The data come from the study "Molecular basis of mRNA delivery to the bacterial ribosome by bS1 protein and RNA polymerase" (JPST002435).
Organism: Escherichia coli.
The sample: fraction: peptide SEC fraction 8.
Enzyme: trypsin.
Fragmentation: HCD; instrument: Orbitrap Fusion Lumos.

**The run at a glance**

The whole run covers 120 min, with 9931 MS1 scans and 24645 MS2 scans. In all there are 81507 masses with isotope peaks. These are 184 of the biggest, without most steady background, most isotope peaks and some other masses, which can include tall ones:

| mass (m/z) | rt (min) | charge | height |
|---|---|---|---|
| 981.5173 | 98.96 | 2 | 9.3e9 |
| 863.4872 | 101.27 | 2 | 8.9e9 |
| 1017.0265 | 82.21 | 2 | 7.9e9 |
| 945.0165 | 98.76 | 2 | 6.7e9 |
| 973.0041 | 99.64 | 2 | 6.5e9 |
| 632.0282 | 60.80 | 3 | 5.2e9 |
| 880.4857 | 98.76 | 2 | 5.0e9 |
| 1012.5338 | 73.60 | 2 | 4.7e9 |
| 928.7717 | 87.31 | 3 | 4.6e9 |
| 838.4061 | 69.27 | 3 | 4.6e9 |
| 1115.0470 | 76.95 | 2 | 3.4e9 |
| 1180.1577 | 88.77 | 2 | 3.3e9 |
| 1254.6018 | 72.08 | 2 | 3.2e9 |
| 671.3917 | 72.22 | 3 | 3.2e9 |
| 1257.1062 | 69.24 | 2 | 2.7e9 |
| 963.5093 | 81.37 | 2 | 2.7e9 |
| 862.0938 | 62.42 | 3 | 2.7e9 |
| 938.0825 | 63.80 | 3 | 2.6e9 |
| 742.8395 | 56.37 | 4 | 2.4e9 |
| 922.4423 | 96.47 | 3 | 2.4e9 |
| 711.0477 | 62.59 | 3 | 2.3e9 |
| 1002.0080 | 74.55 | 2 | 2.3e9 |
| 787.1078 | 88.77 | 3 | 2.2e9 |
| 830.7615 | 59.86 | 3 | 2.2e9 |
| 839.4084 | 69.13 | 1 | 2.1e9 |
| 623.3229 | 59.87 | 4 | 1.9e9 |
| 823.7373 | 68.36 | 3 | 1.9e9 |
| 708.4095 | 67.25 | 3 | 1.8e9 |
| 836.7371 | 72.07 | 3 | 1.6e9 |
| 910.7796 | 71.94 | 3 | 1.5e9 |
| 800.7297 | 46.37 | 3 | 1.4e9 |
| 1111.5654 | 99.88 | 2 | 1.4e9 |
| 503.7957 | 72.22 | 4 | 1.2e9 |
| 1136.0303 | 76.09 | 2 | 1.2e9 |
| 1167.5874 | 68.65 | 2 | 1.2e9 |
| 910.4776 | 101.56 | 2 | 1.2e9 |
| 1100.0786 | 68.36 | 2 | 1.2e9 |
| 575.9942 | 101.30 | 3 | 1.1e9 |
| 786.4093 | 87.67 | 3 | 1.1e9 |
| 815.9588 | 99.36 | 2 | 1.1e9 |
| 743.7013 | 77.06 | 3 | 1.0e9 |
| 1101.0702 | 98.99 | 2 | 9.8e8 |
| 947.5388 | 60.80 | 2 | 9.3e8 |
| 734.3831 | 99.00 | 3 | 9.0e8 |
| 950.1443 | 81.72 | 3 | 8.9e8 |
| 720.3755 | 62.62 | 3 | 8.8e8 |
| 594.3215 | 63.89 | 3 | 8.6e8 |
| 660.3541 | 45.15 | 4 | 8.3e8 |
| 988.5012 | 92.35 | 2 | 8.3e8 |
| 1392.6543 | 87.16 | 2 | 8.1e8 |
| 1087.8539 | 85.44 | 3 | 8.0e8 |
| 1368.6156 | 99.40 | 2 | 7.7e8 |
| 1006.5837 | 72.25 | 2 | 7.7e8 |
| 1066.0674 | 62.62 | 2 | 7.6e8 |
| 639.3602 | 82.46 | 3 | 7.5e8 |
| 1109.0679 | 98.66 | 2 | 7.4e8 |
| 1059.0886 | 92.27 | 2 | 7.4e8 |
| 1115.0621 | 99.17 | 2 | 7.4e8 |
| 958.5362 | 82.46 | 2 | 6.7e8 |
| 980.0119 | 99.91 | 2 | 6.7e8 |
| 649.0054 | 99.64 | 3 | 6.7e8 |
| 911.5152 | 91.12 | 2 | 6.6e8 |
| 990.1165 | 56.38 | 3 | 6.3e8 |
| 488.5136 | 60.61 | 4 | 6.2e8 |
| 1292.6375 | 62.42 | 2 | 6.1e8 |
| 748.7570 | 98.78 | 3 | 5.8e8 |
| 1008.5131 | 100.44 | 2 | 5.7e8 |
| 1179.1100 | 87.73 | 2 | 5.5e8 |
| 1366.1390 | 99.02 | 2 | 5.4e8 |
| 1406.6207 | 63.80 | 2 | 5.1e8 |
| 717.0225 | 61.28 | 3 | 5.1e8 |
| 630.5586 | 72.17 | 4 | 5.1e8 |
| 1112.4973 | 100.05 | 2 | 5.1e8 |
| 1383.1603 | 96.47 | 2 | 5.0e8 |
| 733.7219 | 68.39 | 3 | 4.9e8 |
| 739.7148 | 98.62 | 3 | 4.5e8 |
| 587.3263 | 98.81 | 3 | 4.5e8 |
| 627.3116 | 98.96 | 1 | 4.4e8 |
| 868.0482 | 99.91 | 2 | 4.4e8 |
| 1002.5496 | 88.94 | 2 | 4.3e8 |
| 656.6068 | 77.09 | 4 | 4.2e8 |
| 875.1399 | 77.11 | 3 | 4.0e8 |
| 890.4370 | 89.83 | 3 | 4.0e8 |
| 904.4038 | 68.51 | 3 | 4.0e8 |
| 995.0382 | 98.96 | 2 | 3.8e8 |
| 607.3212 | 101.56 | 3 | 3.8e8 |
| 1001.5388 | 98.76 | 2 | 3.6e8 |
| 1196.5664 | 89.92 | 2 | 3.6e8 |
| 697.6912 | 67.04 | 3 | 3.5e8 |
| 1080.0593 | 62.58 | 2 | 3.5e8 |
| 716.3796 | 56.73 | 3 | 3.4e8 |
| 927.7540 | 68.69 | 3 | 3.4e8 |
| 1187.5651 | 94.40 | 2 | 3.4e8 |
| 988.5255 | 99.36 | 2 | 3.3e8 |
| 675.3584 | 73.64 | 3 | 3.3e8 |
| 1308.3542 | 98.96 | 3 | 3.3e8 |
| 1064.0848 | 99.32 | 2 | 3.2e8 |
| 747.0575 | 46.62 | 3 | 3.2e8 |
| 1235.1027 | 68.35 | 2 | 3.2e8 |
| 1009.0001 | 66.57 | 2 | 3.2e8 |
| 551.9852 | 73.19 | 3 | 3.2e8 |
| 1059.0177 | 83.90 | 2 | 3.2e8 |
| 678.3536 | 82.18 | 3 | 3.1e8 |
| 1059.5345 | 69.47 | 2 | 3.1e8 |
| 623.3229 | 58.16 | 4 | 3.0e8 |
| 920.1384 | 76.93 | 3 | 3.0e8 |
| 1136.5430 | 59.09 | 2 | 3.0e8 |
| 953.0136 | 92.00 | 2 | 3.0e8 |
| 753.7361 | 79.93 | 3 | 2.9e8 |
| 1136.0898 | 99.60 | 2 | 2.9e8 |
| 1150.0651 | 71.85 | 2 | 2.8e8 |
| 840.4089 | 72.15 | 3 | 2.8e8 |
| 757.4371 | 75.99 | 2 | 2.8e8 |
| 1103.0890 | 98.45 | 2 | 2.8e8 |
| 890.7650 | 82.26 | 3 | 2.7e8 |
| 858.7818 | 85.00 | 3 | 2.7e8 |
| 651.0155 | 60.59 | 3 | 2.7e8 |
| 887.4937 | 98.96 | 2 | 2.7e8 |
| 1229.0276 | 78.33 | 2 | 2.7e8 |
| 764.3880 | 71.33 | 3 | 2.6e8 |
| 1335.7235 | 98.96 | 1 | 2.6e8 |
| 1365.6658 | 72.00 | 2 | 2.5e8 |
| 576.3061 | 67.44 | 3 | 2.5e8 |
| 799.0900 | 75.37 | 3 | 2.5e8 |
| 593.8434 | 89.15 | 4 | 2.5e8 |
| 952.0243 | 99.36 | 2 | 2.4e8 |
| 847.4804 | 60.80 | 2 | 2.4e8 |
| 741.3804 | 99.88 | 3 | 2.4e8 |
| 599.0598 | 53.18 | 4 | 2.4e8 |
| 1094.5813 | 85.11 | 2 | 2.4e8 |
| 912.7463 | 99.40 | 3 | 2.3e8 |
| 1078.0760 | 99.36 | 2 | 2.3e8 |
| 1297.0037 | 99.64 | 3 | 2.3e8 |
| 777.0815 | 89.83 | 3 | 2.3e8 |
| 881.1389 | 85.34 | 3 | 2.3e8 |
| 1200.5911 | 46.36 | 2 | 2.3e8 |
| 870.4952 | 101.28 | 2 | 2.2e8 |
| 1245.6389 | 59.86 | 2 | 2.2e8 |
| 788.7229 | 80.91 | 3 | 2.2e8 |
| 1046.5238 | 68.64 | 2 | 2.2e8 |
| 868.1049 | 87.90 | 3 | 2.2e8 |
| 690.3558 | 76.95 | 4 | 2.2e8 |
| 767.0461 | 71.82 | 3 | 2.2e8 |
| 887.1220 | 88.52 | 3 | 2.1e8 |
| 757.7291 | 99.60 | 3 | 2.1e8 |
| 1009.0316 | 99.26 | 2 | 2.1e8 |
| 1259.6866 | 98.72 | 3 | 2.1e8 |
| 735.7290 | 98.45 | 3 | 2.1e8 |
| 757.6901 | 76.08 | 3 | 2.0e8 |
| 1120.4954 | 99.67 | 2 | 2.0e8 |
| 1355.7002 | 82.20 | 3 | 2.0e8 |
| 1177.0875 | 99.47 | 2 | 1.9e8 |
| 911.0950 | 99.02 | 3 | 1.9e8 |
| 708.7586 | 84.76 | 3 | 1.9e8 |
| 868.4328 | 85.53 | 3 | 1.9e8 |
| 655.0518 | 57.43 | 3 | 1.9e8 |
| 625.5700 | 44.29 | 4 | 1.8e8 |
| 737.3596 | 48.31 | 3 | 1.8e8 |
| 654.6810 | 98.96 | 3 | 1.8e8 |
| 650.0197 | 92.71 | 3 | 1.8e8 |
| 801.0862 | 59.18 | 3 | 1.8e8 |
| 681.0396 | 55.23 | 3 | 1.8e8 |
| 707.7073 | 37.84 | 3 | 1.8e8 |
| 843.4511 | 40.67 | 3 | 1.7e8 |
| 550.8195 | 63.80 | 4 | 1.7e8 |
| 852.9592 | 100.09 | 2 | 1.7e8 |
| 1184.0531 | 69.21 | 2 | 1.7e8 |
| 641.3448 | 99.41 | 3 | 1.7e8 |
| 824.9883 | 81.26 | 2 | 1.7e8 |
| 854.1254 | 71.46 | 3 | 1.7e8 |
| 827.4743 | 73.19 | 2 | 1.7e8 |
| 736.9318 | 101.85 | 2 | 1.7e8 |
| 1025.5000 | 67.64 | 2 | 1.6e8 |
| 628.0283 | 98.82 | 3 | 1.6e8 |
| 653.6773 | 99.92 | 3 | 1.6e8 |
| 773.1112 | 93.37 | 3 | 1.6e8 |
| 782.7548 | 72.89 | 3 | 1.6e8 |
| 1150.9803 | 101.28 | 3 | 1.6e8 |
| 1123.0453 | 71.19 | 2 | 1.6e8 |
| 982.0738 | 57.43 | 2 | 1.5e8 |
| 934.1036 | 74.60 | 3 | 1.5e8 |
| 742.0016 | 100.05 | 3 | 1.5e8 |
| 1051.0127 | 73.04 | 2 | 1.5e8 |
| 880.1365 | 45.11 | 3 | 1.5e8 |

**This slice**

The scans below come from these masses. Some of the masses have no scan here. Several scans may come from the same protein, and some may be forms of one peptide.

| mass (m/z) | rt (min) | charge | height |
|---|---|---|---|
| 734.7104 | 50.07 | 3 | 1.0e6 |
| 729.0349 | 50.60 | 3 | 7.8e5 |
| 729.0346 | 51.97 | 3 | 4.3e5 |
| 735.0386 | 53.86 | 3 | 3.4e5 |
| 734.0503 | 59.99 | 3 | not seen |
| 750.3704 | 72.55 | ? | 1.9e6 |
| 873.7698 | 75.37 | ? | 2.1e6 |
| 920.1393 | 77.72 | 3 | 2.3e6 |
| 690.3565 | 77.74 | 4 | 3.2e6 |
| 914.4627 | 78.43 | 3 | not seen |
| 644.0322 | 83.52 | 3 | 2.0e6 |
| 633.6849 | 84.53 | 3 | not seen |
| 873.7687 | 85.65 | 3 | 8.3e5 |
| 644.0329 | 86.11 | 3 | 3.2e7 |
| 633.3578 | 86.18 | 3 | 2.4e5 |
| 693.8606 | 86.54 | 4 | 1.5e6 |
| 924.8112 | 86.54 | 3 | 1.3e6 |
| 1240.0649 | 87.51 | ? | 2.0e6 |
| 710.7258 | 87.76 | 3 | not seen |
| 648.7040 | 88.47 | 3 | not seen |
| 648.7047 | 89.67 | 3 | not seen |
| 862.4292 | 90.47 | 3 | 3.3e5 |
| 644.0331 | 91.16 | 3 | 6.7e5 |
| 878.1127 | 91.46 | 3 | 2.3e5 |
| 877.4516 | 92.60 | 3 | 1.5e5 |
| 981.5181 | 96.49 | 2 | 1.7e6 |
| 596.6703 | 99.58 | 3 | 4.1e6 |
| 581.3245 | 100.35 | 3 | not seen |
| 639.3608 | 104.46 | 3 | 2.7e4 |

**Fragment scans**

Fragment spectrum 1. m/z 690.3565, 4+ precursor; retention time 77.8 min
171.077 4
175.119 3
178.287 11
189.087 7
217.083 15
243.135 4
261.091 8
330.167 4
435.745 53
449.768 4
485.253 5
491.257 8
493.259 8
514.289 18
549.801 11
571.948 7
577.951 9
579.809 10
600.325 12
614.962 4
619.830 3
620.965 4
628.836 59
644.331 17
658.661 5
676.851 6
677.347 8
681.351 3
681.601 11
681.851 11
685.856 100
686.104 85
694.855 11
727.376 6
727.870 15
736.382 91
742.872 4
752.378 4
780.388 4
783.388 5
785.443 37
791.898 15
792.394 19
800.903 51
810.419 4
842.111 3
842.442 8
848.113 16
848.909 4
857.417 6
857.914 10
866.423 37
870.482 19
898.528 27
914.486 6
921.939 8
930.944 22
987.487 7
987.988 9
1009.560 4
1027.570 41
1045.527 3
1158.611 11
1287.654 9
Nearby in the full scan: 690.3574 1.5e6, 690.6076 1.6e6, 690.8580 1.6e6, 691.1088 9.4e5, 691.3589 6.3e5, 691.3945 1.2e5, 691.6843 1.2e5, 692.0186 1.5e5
Best match: TDLDKLVIEMETNGTIDPEEAIRR
Estimated confidence: 99%
Not ruled out: none close
Fragment ions:
y1	175.119
a2	189.087
b2	217.083
int. IE	243.135
int. EM	261.091
b3	330.167
y7²⁺	435.745
b8²⁺	449.768
y13³⁺	491.257
y8²⁺	493.259
b9²⁺	514.289
y9²⁺	549.801
y15³⁺	577.951
b10²⁺	579.809
y10²⁺	600.325
y11-H2O²⁺	619.830
y16³⁺	620.965
y11²⁺	628.836
b11²⁺	644.331
y17³⁺	658.661
y12-H2O²⁺	676.851
y12-NH3²⁺	677.347
y12²⁺	685.856
precursor-NH3⁴⁺	686.104
b12²⁺	694.855
y13-H2O²⁺	727.376
y13-NH3²⁺	727.870
y13²⁺	736.382
b13-H2O²⁺	742.872
b14²⁺	780.388
b7	785.443
y14-H2O²⁺	791.898
y14-NH3²⁺	792.394
y14²⁺	800.903
y21³⁺	810.419
y22³⁺	848.113
y15-H2O²⁺	857.417
y15-NH3²⁺	857.914
y15²⁺	866.423
y7	870.482
b8	898.528
y16-H2O²⁺	921.939
y16²⁺	930.944
y17²⁺	987.487
y17²⁺+i	987.988
b9-H2O	1009.560
b9	1027.570
b10	1158.611
b11	1287.654

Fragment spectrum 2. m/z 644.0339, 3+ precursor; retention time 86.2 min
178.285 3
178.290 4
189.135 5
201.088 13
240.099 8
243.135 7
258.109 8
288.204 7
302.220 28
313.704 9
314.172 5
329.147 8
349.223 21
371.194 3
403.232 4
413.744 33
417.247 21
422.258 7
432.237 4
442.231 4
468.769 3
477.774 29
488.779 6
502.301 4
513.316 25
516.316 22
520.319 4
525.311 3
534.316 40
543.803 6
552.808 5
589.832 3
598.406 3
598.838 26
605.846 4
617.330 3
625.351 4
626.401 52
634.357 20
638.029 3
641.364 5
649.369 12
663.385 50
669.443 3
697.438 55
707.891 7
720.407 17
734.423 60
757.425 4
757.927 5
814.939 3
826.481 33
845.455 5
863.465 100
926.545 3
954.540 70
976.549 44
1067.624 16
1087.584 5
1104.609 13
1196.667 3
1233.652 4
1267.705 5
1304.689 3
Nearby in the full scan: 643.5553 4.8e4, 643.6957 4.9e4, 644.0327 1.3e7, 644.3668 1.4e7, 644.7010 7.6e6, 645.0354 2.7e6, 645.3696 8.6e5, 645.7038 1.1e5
Best match: RAATILAEQLEAFVDLR[Methyl]
Estimated confidence: 80%
Not ruled out: RAATILAEQLEAFVD[Methyl]LR [5%]
Fragment ions, assuming the first:
y1	189.135
int. AE	201.088
int. EQ-H2O	240.099
int. LE	243.135
int. EQ	258.109
y2	302.220
b6²⁺	313.704
int. LAE	314.172
int. AEQ	329.147
b7²⁺	349.223
int. EQL	371.194
b8²⁺	413.744
y3	417.247
y7²⁺	432.237
int. LAEQ	442.231
b9-H2O²⁺	468.769
b9²⁺	477.774
y8²⁺	488.779
b5	513.316
y4	516.316
b10-H2O²⁺	525.311
b10²⁺	534.316
y9-H2O²⁺	543.803
y9²⁺	552.808
b11-H2O²⁺	589.832
a6	598.406
b11²⁺	598.838
y10²⁺	617.330
b12-H2O²⁺	625.351
b6	626.401
b12²⁺	634.357
precursor-H2O³⁺	638.029
y5	663.385
a7	669.443
b7	697.438
b13²⁺	707.891
y6	734.423
b14²⁺	757.425
b14²⁺+i	757.927
b15²⁺	814.939
b8	826.481
y7-H2O	845.455
y7	863.465
a9	926.545
b9	954.540
y8	976.549
b10	1067.624
y9-NH3	1087.584
y9	1104.609
b11	1196.667
y10	1233.652
b12	1267.705
y11	1304.689

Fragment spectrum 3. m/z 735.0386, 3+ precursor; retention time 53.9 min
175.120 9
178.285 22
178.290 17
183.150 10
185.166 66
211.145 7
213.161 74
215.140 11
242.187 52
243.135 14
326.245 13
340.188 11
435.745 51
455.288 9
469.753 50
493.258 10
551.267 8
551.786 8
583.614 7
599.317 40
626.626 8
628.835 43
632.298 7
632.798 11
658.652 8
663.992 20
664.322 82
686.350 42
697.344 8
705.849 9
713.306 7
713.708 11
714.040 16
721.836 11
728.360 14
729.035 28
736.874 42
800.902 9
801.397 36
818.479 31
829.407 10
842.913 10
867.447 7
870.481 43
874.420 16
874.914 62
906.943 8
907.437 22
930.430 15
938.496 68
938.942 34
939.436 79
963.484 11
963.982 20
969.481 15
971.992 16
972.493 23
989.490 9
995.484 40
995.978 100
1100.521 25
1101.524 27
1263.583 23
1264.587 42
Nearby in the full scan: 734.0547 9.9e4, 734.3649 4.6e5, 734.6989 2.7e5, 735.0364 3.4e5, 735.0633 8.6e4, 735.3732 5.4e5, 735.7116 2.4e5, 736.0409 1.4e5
Against scan 1, the neutral mass is about 555.30 Da lighter. The peaks in common include that scan's y1, y7, y7²⁺, y8²⁺ and y11²⁺.
Best match: LVIEM[Oxidation]ETN[Deamidated]GTIDPEEAIRR
Estimated confidence: 99%
Not ruled out: none close
Fragment ions:
y1	175.120
a2	185.166
b2	213.161
int. TI	215.140
int. IE	243.135
b3	326.245
y7²⁺	435.745
b4	455.288
y8²⁺	493.258
y16³⁺	626.626
y11²⁺	628.835
y17³⁺	664.322
y12²⁺	686.350
y18³⁺	697.344
precursor-CH4SO³⁺	713.708
precursor-CH4SO³⁺+i	714.040
y13-NH3²⁺	728.360
precursor-H2O³⁺	729.035
y13²⁺	736.874
y14²⁺	801.397
y15-CH4SO²⁺	842.913
y7	870.481
y15²⁺	874.914
y16-CH4SO²⁺	907.437
y16²⁺	939.436
y17-CH4SO²⁺	963.982
y17²⁺	995.978

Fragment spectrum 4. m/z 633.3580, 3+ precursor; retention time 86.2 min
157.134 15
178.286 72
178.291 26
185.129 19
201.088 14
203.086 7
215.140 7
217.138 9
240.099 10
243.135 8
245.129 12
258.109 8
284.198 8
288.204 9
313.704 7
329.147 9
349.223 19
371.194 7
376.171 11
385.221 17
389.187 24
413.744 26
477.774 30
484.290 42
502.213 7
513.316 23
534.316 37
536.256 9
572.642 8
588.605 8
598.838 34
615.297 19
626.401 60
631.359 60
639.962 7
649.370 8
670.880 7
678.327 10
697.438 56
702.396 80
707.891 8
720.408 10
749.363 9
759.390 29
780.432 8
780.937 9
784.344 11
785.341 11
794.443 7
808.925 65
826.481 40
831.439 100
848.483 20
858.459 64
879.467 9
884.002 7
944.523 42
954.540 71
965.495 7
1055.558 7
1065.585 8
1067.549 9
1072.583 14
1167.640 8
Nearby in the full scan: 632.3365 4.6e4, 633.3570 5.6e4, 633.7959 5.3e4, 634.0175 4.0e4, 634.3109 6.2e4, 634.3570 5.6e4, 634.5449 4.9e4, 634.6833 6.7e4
Best match: RAATILAEQLEAFVD[Dehydrated]LR
Estimated confidence: 90%
Not ruled out: none close
Fragment ions:
int. LA-CO	157.134
int. LA	185.129
int. AE	201.088
int. TI	215.140
int. EQ-H2O	240.099
int. LE	243.135
int. EQ	258.109
y2	288.204
b6²⁺	313.704
int. AEQ	329.147
b7²⁺	349.223
int. EQL	371.194
y3	385.221
b8²⁺	413.744
b9²⁺	477.774
y4	484.290
b5	513.316
b10²⁺	534.316
b11²⁺	598.838
b6	626.401
y5	631.359
b7	697.438
y6	702.396
b13²⁺	707.891
b8	826.481
y7	831.439
y8	944.523
b9	954.540
y9-NH3	1055.558
y9	1072.583

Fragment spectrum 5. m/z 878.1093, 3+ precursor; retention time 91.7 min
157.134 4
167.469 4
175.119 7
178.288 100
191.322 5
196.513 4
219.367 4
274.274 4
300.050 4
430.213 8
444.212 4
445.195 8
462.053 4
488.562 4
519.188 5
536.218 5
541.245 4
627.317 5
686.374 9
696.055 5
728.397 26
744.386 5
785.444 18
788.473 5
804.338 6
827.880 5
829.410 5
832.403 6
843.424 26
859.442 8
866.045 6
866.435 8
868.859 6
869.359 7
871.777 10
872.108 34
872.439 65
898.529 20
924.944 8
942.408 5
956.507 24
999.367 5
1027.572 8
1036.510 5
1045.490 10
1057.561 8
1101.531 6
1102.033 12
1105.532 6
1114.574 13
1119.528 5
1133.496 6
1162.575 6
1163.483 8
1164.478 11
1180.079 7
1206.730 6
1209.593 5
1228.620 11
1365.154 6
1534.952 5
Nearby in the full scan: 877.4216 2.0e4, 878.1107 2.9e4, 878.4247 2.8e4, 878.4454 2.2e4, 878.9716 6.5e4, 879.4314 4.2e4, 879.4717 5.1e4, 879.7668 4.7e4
Best match: TDLDKLVIEM[Oxidation]ETNGTIDPE[Methyl]EAIR
Estimated confidence: 45%
Not ruled out: TDLDKLVIEM[Oxidation]ETNGTIDPEE[Methyl]AIR [45%]
Fragment ions, assuming the first:
y1	175.119
b4	445.195
b6	686.374
y6	728.397
b7	785.444
y7	843.424
precursor-H2O³⁺	872.108
precursor-NH3³⁺	872.439
b8	898.529
y8	956.507
b9	1027.572
y9	1057.561
y10	1114.574
y11	1228.620

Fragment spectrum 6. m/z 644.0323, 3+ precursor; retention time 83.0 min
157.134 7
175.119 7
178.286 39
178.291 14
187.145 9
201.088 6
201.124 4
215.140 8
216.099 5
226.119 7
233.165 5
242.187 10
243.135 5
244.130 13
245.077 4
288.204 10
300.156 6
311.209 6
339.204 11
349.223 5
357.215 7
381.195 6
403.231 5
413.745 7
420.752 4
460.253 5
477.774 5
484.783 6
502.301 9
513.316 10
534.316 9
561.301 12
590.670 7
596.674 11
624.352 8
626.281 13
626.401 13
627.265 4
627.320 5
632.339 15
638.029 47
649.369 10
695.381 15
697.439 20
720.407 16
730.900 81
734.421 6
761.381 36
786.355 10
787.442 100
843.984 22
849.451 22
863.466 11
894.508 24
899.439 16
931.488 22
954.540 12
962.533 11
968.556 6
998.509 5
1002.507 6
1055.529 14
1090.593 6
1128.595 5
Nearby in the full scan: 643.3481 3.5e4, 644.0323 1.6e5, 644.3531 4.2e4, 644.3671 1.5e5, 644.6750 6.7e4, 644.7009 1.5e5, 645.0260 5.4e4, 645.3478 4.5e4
Best match: unidentified

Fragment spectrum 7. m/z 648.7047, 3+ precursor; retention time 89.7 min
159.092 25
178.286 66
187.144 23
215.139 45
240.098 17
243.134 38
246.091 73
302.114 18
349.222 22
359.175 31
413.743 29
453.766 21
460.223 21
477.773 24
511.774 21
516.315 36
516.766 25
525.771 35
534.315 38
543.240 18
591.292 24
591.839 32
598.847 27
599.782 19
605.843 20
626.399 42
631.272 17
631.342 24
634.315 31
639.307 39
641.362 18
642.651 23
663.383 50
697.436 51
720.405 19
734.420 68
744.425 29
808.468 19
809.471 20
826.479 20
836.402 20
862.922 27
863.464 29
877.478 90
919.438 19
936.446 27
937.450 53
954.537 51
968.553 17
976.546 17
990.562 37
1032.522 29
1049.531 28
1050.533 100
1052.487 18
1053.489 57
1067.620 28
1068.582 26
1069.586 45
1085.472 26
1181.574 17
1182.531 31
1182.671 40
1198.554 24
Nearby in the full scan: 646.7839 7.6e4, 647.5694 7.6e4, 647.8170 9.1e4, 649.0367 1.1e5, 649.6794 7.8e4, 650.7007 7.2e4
Best match: unknown

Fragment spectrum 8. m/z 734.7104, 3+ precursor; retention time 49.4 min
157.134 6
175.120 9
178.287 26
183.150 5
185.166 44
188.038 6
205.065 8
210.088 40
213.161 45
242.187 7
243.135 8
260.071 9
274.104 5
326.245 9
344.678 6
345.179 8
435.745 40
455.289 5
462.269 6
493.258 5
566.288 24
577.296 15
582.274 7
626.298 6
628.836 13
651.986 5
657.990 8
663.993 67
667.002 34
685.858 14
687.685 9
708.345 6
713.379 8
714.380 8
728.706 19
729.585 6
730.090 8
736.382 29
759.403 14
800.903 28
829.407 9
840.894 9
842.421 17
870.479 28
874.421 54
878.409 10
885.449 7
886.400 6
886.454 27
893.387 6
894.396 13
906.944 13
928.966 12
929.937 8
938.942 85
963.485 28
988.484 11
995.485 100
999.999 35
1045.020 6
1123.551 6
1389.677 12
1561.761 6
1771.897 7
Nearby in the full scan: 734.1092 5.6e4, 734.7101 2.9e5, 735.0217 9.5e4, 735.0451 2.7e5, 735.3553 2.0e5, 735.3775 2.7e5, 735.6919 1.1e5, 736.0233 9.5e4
Relative to scan 3, the neutral mass is about 0.98 Da lighter. The peaks in common include that scan's b2, b3, b4, y1, y7, y7²⁺, y8²⁺ and y11²⁺. Moved by the same mass, divided by the ion's charge: scan 3's y12²⁺ to 685.858, y13²⁺ to 736.382, y14²⁺ to 800.903, y15²⁺ to 874.421, y16²⁺ to 938.942.
Best match: LVIEM[Oxidation]ETNGTIDPEEAIRR
Estimated confidence: 99%
Not ruled out: none close
Fragment ions:
y1	175.120
a2	185.166
b2	213.161
int. IE	243.135
b3	326.245
y7²⁺	435.745
b4	455.289
y8²⁺	493.258
y16³⁺	626.298
y11²⁺	628.836
y17³⁺	663.993
y12²⁺	685.858
precursor-CH4SO³⁺	713.379
precursor-H2O³⁺	728.706
y13²⁺	736.382
y14²⁺	800.903
y15-CH4SO²⁺	842.421
y7	870.479
y15²⁺	874.421
y16-CH4SO²⁺	906.944
y16-H2O²⁺	929.937
y16²⁺	938.942
y17-CH4SO²⁺	963.485
y17²⁺	995.485
y18²⁺	1045.020

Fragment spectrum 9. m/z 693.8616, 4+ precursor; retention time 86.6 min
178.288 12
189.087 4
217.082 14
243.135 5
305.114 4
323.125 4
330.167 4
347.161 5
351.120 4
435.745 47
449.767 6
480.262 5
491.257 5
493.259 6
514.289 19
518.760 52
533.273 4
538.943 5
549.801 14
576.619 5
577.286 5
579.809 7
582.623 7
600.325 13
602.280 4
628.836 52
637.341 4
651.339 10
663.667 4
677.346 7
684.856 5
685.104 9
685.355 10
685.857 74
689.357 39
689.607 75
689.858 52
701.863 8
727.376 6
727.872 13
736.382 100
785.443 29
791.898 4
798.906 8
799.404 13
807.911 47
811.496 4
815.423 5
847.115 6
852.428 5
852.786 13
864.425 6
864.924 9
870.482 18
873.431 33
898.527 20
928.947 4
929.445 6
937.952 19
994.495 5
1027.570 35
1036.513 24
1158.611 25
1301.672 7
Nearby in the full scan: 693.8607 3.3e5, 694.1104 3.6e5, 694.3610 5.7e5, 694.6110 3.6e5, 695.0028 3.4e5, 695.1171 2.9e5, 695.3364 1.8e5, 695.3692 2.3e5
Relative to scan 1, the neutral mass is about 14.02 Da heavier. Shared peaks include scan 1's y7²⁺, y8²⁺, y9²⁺, y10²⁺, y11²⁺, y12²⁺, y13²⁺ and y13³⁺. Shifted by that mass, divided by the ion's charge: that scan's b11 to 1301.672, b11²⁺ to 651.339, b12²⁺ to 701.863, y14²⁺ to 807.911, y15²⁺ to 873.431.
Best match: TDLDKLVIEME[Methyl]TNGTIDPEEAIRR
Estimated confidence: 90%
Not ruled out: none close
Fragment ions:
a2	189.087
b2	217.082
int. IE	243.135
b3	330.167
y7²⁺	435.745
b8²⁺	449.767
y13³⁺	491.257
y8²⁺	493.259
b9²⁺	514.289
y14³⁺	538.943
y9²⁺	549.801
b10²⁺	579.809
y15³⁺	582.623
y10²⁺	600.325
y11²⁺	628.836
b11²⁺	651.339
y12-NH3²⁺	677.346
y12²⁺	685.857
precursor-H2O⁴⁺	689.357
precursor-NH3⁴⁺	689.607
precursor-NH3⁴⁺+i	689.858
b12²⁺	701.863
y13-H2O²⁺	727.376
y13-NH3²⁺	727.872
y13²⁺	736.382
b7	785.443
y14-H2O²⁺	798.906
y14-NH3²⁺	799.404
y14²⁺	807.911
y22³⁺	852.786
y15-H2O²⁺	864.425
y15-NH3²⁺	864.924
y7	870.482
y15²⁺	873.431
b8	898.527
y16-H2O²⁺	928.947
y16-NH3²⁺	929.445
y16²⁺	937.952
y17²⁺	994.495
b9	1027.570
b10	1158.611
b11	1301.672

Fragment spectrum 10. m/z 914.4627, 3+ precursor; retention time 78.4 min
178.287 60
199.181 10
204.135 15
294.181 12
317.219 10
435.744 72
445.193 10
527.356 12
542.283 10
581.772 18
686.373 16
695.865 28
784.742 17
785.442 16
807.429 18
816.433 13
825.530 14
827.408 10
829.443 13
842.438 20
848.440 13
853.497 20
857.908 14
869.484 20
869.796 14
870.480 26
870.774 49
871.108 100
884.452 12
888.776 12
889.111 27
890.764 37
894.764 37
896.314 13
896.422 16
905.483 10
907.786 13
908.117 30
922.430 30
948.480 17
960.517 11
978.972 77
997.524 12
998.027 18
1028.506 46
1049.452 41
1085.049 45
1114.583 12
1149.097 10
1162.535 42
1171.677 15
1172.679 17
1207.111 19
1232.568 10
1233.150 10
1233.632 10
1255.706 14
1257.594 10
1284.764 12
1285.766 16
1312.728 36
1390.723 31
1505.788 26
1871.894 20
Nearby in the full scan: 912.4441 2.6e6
Best match: TDLDKLVIEMETN[Ammonia-loss]GTIDPEEAIRR
Estimated confidence: 35%
Not ruled out: none close
Fragment ions:
y7²⁺	435.744
b4	445.193
b6	686.373
b7	785.442
y22³⁺	842.438
y15²⁺	857.908
y7	870.480
y16²⁺	922.430
y17²⁺	978.972
y18²⁺	1028.506
y19²⁺	1085.049
y20²⁺	1149.097
b17	1871.894

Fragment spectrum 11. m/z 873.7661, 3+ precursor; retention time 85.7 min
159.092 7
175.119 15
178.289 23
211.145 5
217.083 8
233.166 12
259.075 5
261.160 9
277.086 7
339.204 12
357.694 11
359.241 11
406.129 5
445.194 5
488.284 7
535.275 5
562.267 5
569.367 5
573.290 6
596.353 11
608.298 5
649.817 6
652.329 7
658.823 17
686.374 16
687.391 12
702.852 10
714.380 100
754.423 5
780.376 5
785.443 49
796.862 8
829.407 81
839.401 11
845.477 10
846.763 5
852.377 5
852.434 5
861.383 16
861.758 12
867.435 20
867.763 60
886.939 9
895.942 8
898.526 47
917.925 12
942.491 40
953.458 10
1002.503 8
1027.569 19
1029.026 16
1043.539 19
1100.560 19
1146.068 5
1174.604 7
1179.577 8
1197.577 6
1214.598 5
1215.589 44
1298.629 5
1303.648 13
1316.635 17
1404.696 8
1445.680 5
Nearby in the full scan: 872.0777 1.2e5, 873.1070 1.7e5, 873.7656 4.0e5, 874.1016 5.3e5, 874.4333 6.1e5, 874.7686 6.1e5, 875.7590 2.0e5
Compared with scan 1, the neutral mass is about 139.12 Da lighter. Recurring here: that scan's b2, b7, b8, b9 and y1. Moved by the same mass, divided by the ion's charge: that scan's y15²⁺ to 796.862 (y14²⁺ here), y16²⁺ to 861.383 (y15²⁺ here), y17²⁺ to 917.925 (y16²⁺ here).
Best match: TDLDKLVIEM[Oxidation]ETN[Deamidated]GTIDPEEAIR
Estimated confidence: 99%
Not ruled out: none close
Fragment ions:
y1	175.119
b2	217.083
int. EM[Oxidation]-H2O	259.075
int. EM[Oxidation]	277.086
y6²⁺	357.694
y3	359.241
int. EM[Oxidation]E	406.129
b4	445.194
y4	488.284
b5	573.290
y11²⁺	608.298
y12-H2O²⁺	649.817
b11²⁺	652.329
y12²⁺	658.823
b6	686.374
b12²⁺	702.852
y6	714.380
b7	785.443
y14²⁺	796.862
y7	829.407
b15²⁺	839.401
y15-H2O²⁺	852.377
precursor-CH4SO³⁺	852.434
y15²⁺	861.383
precursor-H2O³⁺	867.763
b16-H2O²⁺	886.939
b16²⁺	895.942
b8	898.526
y16²⁺	917.925
y8	942.491
b17²⁺	953.458
b9	1027.569
y9	1043.539
y10	1100.560
b10	1174.604
y11-H2O	1197.577
y11	1215.589
y12-H2O	1298.629
b11	1303.648
y12	1316.635
b12	1404.696
y13	1445.680

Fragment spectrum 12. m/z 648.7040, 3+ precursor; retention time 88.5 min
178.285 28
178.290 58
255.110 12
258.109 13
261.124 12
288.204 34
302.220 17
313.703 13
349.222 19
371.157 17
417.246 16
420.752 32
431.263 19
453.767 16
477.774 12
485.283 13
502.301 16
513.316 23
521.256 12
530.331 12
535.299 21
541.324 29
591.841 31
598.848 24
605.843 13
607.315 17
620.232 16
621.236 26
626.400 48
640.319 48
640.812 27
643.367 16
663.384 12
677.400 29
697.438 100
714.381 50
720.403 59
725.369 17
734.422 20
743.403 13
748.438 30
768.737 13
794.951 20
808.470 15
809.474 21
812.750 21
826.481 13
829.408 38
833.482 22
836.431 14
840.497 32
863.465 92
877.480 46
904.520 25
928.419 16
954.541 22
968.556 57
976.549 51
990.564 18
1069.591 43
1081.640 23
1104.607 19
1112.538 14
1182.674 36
Best match: unassigned

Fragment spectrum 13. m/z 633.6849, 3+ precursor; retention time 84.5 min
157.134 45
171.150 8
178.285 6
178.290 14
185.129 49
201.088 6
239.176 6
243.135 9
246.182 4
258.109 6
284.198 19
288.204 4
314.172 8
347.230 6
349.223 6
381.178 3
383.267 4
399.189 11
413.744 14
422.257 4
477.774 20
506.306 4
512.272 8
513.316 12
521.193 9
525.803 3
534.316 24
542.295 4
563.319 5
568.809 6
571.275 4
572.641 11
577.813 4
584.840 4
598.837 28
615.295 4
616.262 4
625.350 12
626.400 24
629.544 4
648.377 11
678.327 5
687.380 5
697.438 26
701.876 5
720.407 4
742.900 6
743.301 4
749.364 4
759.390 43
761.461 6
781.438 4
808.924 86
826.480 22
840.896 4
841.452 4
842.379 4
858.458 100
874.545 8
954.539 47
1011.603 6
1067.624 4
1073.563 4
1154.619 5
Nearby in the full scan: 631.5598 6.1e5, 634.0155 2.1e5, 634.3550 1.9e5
Best match: no reliable match

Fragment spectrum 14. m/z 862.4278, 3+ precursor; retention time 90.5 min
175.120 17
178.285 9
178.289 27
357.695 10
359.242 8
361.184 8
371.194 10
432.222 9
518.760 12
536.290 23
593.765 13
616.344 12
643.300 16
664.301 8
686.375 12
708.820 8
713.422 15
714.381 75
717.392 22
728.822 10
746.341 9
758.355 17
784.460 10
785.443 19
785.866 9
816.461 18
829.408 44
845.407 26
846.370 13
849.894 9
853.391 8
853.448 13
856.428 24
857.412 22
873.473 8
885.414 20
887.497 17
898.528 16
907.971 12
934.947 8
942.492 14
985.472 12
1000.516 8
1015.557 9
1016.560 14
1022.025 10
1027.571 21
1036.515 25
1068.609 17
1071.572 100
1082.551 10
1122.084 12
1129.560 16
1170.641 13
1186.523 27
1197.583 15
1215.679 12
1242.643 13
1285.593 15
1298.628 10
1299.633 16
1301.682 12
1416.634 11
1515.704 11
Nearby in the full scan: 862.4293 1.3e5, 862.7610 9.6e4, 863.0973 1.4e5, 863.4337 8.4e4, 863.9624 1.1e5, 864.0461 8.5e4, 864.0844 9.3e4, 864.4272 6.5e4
Against scan 1, the neutral mass is about 173.14 Da lighter. Shared peaks include scan 1's b7, b8, b9 and y1.
Best match: TDLDKLVIEMETN[Ammonia-loss]GTIDPEEAIR
Estimated confidence: 75%
Not ruled out: none close
Fragment ions:
y1	175.120
y6²⁺	357.695
y3	359.242
b6	686.375
y6	714.381
b7	785.443
y7	829.408
precursor-H2O³⁺	856.428
b8	898.528
y8	942.492
b9	1027.571
y10-H2O	1082.551
y11	1197.583
y12	1298.628
y12+i	1299.633

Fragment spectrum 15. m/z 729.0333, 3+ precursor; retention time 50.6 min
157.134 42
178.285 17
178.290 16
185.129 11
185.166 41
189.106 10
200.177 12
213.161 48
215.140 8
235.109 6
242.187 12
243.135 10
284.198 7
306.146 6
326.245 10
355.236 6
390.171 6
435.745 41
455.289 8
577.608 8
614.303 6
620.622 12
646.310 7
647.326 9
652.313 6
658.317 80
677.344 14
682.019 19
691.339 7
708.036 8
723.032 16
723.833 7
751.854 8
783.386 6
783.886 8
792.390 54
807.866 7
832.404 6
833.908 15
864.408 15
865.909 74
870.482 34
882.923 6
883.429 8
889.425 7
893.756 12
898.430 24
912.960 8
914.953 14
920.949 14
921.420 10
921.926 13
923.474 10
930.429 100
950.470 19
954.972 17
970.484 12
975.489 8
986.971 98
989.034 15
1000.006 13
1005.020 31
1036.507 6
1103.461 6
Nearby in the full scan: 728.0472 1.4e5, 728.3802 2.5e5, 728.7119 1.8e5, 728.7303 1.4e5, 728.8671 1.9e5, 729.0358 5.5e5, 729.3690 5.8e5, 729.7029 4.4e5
Best match: LVIEM[Oxidation]ETN[Ammonia-loss]GTIDPEEAIRR
Estimated confidence: 35%
Not ruled out: none close
Fragment ions:
int. AI-CO	157.134
int. AI	185.129
a2	185.166
b2	213.161
int. TI	215.140
int. IE	243.135
b3	326.245
int. IEM[Oxidation]	390.171
y7²⁺	435.745
b4	455.289
y16³⁺	620.622
y17³⁺	658.317
y12²⁺	677.344
y18³⁺	691.339
precursor-H2O³⁺	723.032
y14-H2O²⁺	783.386
y14-H2O²⁺+i	783.886
y14²⁺	792.390
y15-CH4SO²⁺	833.908
y15²⁺	865.909
y7	870.482
y16-CH4SO²⁺	898.430
y16-H2O²⁺	921.420
y16-H2O²⁺+i	921.926
y16²⁺	930.429
y17-CH4SO²⁺	954.972
y17²⁺	986.971
y18²⁺	1036.507

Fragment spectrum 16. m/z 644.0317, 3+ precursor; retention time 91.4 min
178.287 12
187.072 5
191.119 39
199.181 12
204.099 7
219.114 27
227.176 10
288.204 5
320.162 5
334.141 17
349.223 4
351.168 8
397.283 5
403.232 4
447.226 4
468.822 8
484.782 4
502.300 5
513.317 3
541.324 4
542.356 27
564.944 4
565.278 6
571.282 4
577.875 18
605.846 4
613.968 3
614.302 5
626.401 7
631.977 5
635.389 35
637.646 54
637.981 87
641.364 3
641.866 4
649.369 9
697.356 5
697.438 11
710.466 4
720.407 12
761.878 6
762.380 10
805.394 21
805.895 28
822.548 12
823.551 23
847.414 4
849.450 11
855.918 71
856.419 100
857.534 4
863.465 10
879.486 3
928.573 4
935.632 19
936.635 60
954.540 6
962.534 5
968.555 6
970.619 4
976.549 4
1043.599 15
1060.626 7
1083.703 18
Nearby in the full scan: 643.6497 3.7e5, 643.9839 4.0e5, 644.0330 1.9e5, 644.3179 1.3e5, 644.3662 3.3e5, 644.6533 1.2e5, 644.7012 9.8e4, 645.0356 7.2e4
Best match: unidentified

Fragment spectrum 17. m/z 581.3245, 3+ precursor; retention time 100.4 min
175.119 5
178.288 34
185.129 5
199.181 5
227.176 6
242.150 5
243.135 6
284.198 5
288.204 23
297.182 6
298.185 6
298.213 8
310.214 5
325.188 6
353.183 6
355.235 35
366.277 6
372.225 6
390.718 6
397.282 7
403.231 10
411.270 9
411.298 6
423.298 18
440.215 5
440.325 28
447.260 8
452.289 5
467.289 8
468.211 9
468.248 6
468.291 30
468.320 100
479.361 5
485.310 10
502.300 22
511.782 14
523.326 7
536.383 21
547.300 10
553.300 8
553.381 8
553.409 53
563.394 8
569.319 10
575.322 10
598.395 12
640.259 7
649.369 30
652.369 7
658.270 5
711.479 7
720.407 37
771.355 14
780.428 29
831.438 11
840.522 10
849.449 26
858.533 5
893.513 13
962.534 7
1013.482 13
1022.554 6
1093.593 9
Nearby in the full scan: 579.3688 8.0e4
Best match: AAT[Dehydrated]ILAEQLEAFVDLR
Estimated confidence: 75%
Not ruled out: AATILAE[Dehydrated]QLEAFVDLR [10%]
Fragment ions, assuming the first:
y1	175.119
y2	288.204
int. ILA	298.213
int. T[Dehydrated]IL	310.214
y5²⁺	325.188
y3	403.231
b5	452.289
y4	502.300
b6	523.326
precursor-H2O³⁺	575.322
y5	649.369
b7	652.369
y6	720.407
b8	780.428
y7-H2O	831.438
y7	849.449
b9	893.513
y8	962.534
b10	1022.554
b11	1093.593

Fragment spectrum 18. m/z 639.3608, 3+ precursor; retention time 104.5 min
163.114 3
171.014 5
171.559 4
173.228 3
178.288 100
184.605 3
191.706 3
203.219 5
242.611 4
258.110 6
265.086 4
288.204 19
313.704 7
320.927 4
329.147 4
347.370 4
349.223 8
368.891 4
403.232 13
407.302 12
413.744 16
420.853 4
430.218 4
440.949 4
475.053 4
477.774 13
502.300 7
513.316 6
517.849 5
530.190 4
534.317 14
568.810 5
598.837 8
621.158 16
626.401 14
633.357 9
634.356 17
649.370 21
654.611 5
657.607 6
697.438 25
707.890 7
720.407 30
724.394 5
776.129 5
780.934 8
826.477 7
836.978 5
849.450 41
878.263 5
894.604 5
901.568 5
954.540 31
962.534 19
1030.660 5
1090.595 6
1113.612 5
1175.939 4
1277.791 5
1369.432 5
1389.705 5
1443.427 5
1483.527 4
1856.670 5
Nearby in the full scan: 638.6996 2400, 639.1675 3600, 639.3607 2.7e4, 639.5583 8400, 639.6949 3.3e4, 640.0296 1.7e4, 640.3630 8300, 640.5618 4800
Compared with scan 4, the neutral mass is about 18.01 Da heavier. Shared peaks include that scan's b8, b8²⁺, b9, b9²⁺, b10²⁺, b11²⁺, b13²⁺ and y2. Moved by the same mass: scan 4's y3 to 403.232, y4 to 502.300, y5 to 649.370, y6 to 720.407, y7 to 849.450.
Best match: RAATILAEQLEAFVDLR
Estimated confidence: 99%
Not ruled out: none close
Fragment ions:
int. EQ	258.110
y2	288.204
b6²⁺	313.704
int. AEQ	329.147
b7²⁺	349.223
y3	403.232
b8²⁺	413.744
b9²⁺	477.774
y4	502.300
b5	513.316
b10²⁺	534.317
b11²⁺	598.837
b6	626.401
precursor-H2O³⁺	633.357
b12²⁺	634.356
y5	649.370
b7	697.438
b13²⁺	707.890
y6	720.407
b8	826.477
y7	849.450
b9	954.540
y8	962.534
y9	1090.595

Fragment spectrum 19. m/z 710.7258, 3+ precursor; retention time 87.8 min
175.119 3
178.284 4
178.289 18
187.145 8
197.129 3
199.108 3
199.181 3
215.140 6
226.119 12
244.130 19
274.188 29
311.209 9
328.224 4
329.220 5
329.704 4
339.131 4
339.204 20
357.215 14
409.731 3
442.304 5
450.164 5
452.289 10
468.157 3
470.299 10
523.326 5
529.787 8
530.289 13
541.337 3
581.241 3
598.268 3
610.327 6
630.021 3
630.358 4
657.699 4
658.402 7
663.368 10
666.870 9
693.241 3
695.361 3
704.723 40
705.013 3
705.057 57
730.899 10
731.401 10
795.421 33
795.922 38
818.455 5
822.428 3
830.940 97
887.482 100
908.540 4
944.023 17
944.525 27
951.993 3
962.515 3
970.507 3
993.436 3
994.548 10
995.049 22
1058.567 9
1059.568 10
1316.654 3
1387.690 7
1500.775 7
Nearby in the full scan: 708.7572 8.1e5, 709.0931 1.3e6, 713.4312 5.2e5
Best match: AATILAEQLEAFVDLRDVR
Estimated confidence: 99%
Not ruled out: none close
Fragment ions:
y1	175.119
int. TI-CO	187.145
int. TI-H2O	197.129
int. TI	215.140
b3-H2O	226.119
b3	244.130
y2	274.188
int. TIL	328.224
a4	329.220
y5²⁺	329.704
b4-H2O	339.204
b4	357.215
a5	442.304
b5-H2O	452.289
b5	470.299
b6-H2O	523.326
b6	541.337
y10²⁺	610.327
y5	658.402
y17³⁺	663.368
y11²⁺	666.870
precursor-H2O³⁺	704.723
precursor-NH3³⁺	705.057
y12²⁺	730.899
y12²⁺+i	731.401
y13²⁺	795.421
y13²⁺+i	795.922
y14-NH3²⁺	822.428
y14²⁺	830.940
y15²⁺	887.482
y16²⁺	944.023
y16²⁺+i	944.525
y17²⁺	994.548
y17²⁺+i	995.049

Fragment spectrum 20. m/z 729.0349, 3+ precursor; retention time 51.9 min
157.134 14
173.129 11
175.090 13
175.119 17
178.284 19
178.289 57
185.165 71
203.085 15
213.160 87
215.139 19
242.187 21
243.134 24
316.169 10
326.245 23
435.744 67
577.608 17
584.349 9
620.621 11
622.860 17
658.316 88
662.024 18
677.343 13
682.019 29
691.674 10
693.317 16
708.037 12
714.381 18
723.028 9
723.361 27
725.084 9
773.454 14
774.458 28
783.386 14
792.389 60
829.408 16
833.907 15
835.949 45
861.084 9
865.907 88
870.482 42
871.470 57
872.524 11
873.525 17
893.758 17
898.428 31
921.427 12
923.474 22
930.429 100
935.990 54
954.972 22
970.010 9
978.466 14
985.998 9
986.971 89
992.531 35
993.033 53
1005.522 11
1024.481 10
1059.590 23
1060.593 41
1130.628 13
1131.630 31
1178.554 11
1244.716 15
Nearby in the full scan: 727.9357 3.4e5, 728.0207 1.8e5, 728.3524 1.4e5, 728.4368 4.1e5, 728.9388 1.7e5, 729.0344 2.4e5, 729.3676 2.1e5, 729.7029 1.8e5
Best match: LVIEM[Oxidation]ETN[Ammonia-loss]GTIDPEEAIRR
Estimated confidence: 35%
Not ruled out: none close
Fragment ions:
y1	175.119
a2	185.165
b2	213.160
int. TI	215.139
int. IE	243.134
b3	326.245
y7²⁺	435.744
y16³⁺	620.621
y17³⁺	658.316
y12²⁺	677.343
precursor-H2O³⁺	723.028
precursor-NH3³⁺	723.361
y14-H2O²⁺	783.386
y14²⁺	792.389
y15-CH4SO²⁺	833.907
y15²⁺	865.907
y7	870.482
y16-CH4SO²⁺	898.428
y16-H2O²⁺	921.427
y16²⁺	930.429
y17-CH4SO²⁺	954.972
y17-NH3²⁺	978.466
y17²⁺	986.971

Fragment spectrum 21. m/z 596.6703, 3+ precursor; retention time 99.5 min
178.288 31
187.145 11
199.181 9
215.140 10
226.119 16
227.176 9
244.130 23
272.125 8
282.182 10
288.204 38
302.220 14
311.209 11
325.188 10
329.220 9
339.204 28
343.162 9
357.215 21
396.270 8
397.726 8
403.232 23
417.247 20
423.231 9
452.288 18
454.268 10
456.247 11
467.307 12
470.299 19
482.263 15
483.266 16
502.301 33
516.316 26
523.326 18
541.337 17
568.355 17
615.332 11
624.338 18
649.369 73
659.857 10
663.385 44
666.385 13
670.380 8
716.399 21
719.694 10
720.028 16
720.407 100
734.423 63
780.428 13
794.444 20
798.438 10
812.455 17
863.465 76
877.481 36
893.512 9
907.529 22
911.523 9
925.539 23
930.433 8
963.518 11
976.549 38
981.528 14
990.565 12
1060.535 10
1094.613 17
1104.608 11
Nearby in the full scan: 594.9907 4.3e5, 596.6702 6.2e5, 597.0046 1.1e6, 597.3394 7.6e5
Compared with scan 18, this peptide measures about 128.07 Da lighter. Shared peaks include that scan's y2, y3, y4, y5 and y6.
Best match: AATILAE[Methyl]QLE[Methyl]AFVDLR
Estimated confidence: 80%
Not ruled out: AATILAE[Methyl]QLEAFVD[Methyl]LR [10%]
Fragment ions, assuming the first:
int. TI-CO	187.145
int. IL-CO	199.181
int. TI	215.140
b3-H2O	226.119
int. IL	227.176
b3	244.130
int. E[Methyl]Q	272.125
y2	288.204
y5²⁺	325.188
a4	329.220
b4-H2O	339.204
int. AE[Methyl]Q	343.162
b4	357.215
y3	403.232
y7-H2O²⁺	423.231
b5-H2O	452.288
int. LAE[Methyl]Q	456.247
b5	470.299
y4	502.301
b6-H2O	523.326
b6	541.337
y10-H2O²⁺	615.332
y10²⁺	624.338
y5	649.369
y11²⁺	659.857
b7-H2O	666.385
y12²⁺	716.399
y6	720.407
b8-H2O	794.444
b8	812.455
y7	863.465
b9-H2O	907.529
b9	925.539
y8	976.549
y9	1104.608

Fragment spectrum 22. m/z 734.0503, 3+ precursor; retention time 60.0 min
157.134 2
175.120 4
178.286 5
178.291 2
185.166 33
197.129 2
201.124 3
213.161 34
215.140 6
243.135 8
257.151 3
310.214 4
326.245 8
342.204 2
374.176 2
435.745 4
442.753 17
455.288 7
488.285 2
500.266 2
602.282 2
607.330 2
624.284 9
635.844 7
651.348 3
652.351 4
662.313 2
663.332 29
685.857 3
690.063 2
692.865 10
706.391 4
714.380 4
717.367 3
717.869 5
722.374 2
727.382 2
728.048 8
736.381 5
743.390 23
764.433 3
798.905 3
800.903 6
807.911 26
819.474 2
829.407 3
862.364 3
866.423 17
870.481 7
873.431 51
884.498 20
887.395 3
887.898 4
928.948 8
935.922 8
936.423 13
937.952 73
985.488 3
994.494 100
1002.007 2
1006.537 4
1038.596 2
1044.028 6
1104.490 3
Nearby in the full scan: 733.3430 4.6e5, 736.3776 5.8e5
Best match: LVIEMETNGTIDPE[Methyl]EAIRR
Estimated confidence: 35%
Not ruled out: LVIEMETNGTIDPEE[Methyl]AIRR [35%]; LVIEMETNGTIDPEEAIR[Methyl]R [20%]
Fragment ions, assuming the first:
y1	175.120
a2	185.166
int. TI-H2O	197.129
b2	213.161
int. TI	215.140
int. IE	243.135
b3	326.245
int. VIE	342.204
int. IEM	374.176
y7²⁺	442.753
b4	455.288
y8²⁺	500.266
y10²⁺	607.330
y11²⁺	635.844
y17³⁺	663.332
y12²⁺	692.865
precursor-H2O³⁺	728.048
y13²⁺	743.390
y14-H2O²⁺	798.905
y14²⁺	807.911
y15²⁺	873.431
y7	884.498
y16-H2O²⁺	928.948
y16²⁺	937.952
y17-H2O²⁺	985.488
y17²⁺	994.494
y18²⁺	1044.028

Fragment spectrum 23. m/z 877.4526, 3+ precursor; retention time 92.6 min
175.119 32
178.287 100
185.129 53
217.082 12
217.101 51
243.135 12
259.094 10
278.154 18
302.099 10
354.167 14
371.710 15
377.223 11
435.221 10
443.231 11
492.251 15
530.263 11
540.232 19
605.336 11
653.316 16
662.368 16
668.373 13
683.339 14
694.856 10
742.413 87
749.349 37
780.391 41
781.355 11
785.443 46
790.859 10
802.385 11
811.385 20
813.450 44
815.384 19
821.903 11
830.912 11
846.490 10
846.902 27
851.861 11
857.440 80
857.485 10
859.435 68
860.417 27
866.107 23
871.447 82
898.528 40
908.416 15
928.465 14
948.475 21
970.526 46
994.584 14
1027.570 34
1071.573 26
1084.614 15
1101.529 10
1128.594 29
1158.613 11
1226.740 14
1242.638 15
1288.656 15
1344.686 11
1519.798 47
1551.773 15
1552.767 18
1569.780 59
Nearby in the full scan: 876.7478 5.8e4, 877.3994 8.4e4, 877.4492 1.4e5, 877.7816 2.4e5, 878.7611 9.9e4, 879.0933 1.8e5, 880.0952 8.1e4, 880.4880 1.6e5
Relative to scan 9, the neutral mass is about 142.08 Da lighter. Shared peaks include scan 9's b2, b7, b8, b9 and b10. Shifted by that mass, divided by the ion's charge: scan 9's y15²⁺ to 802.385 (y14²⁺ here).
Best match: TDLDKLVIEMETNGTIDPE[Methyl]E[Methyl]AIR
Estimated confidence: 85%
Not ruled out: none close
Fragment ions:
y1	175.119
int. AI	185.129
b2	217.082
int. IE	243.135
y6²⁺	371.710
b12²⁺	694.856
y6	742.413
b14²⁺	780.391
b7	785.443
y14²⁺	802.385
b15-H2O²⁺	821.903
b15²⁺	830.912
y7	857.440
precursor-H2O³⁺	871.447
b8	898.528
y8	970.526
b9	1027.570
y9	1071.573
y10	1128.594
b10	1158.613
y11	1242.638

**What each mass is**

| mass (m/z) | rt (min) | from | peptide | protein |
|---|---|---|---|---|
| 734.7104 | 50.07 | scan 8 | LVIEM[Oxidation]ETNGTIDPEEAIRR | rpoA |
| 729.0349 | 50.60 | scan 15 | LVIEM[Oxidation]ETN[Ammonia-loss]GTIDPEEAIRR (only a guess) | rpoA, if the peptide is right |
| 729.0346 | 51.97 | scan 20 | LVIEM[Oxidation]ETN[Ammonia-loss]GTIDPEEAIRR (only a guess) | rpoA, if the peptide is right |
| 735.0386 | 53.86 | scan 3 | LVIEM[Oxidation]ETN[Deamidated]GTIDPEEAIRR | rpoA |
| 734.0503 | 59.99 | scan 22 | LVIEMETNGTIDPE[Methyl]EAIRR (site uncertain) | rpoA |
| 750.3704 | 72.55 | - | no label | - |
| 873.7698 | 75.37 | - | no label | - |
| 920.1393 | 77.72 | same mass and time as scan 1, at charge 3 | TDLDKLVIEMETNGTIDPEEAIRR | rpoA |
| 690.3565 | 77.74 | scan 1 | TDLDKLVIEMETNGTIDPEEAIRR | rpoA |
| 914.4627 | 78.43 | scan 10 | TDLDKLVIEMETN[Ammonia-loss]GTIDPEEAIRR (only a guess) | rpoA, if the peptide is right |
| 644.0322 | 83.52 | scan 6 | no label | - |
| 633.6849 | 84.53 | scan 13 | no label | - |
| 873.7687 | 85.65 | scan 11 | TDLDKLVIEM[Oxidation]ETN[Deamidated]GTIDPEEAIR | rpoA |
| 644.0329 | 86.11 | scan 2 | RAATILAEQLEAFVDLR[Methyl] (site uncertain) | rpoA |
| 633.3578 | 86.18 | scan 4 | RAATILAEQLEAFVD[Dehydrated]LR | rpoA |
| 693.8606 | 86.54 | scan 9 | TDLDKLVIEME[Methyl]TNGTIDPEEAIRR | rpoA |
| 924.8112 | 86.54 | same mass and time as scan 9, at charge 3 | TDLDKLVIEME[Methyl]TNGTIDPEEAIRR | rpoA |
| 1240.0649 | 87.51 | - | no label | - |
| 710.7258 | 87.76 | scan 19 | AATILAEQLEAFVDLRDVR | rpoA |
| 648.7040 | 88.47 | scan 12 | no label | - |
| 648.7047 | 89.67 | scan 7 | no label | - |
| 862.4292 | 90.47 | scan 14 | TDLDKLVIEMETN[Ammonia-loss]GTIDPEEAIR (uncertain) | rpoA, if the peptide is right |
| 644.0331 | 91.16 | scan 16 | no label | - |
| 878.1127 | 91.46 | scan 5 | TDLDKLVIEM[Oxidation]ETNGTIDPE[Methyl]EAIR (site uncertain) | rpoA |
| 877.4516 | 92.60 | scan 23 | TDLDKLVIEMETNGTIDPE[Methyl]E[Methyl]AIR | rpoA |
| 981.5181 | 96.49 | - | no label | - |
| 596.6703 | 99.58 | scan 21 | AATILAE[Methyl]QLE[Methyl]AFVDLR (site uncertain) | rpoA |
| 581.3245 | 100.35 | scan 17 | AAT[Dehydrated]ILAEQLEAFVDLR (site uncertain) | rpoA |
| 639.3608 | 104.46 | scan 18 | RAATILAEQLEAFVDLR | rpoA |

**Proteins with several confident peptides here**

- Scans 1, 2, 3, 4, 5, 8, 9, 11, 17, 18, 19, 21, 22 and 23: 6 peptides of DNA-directed RNA polymerase subunit alpha (rpoA, P0A7Z6). These scans cover residues 196-238 of its 329 residues. Scans 10, 14, 15 and 20 may belong here too.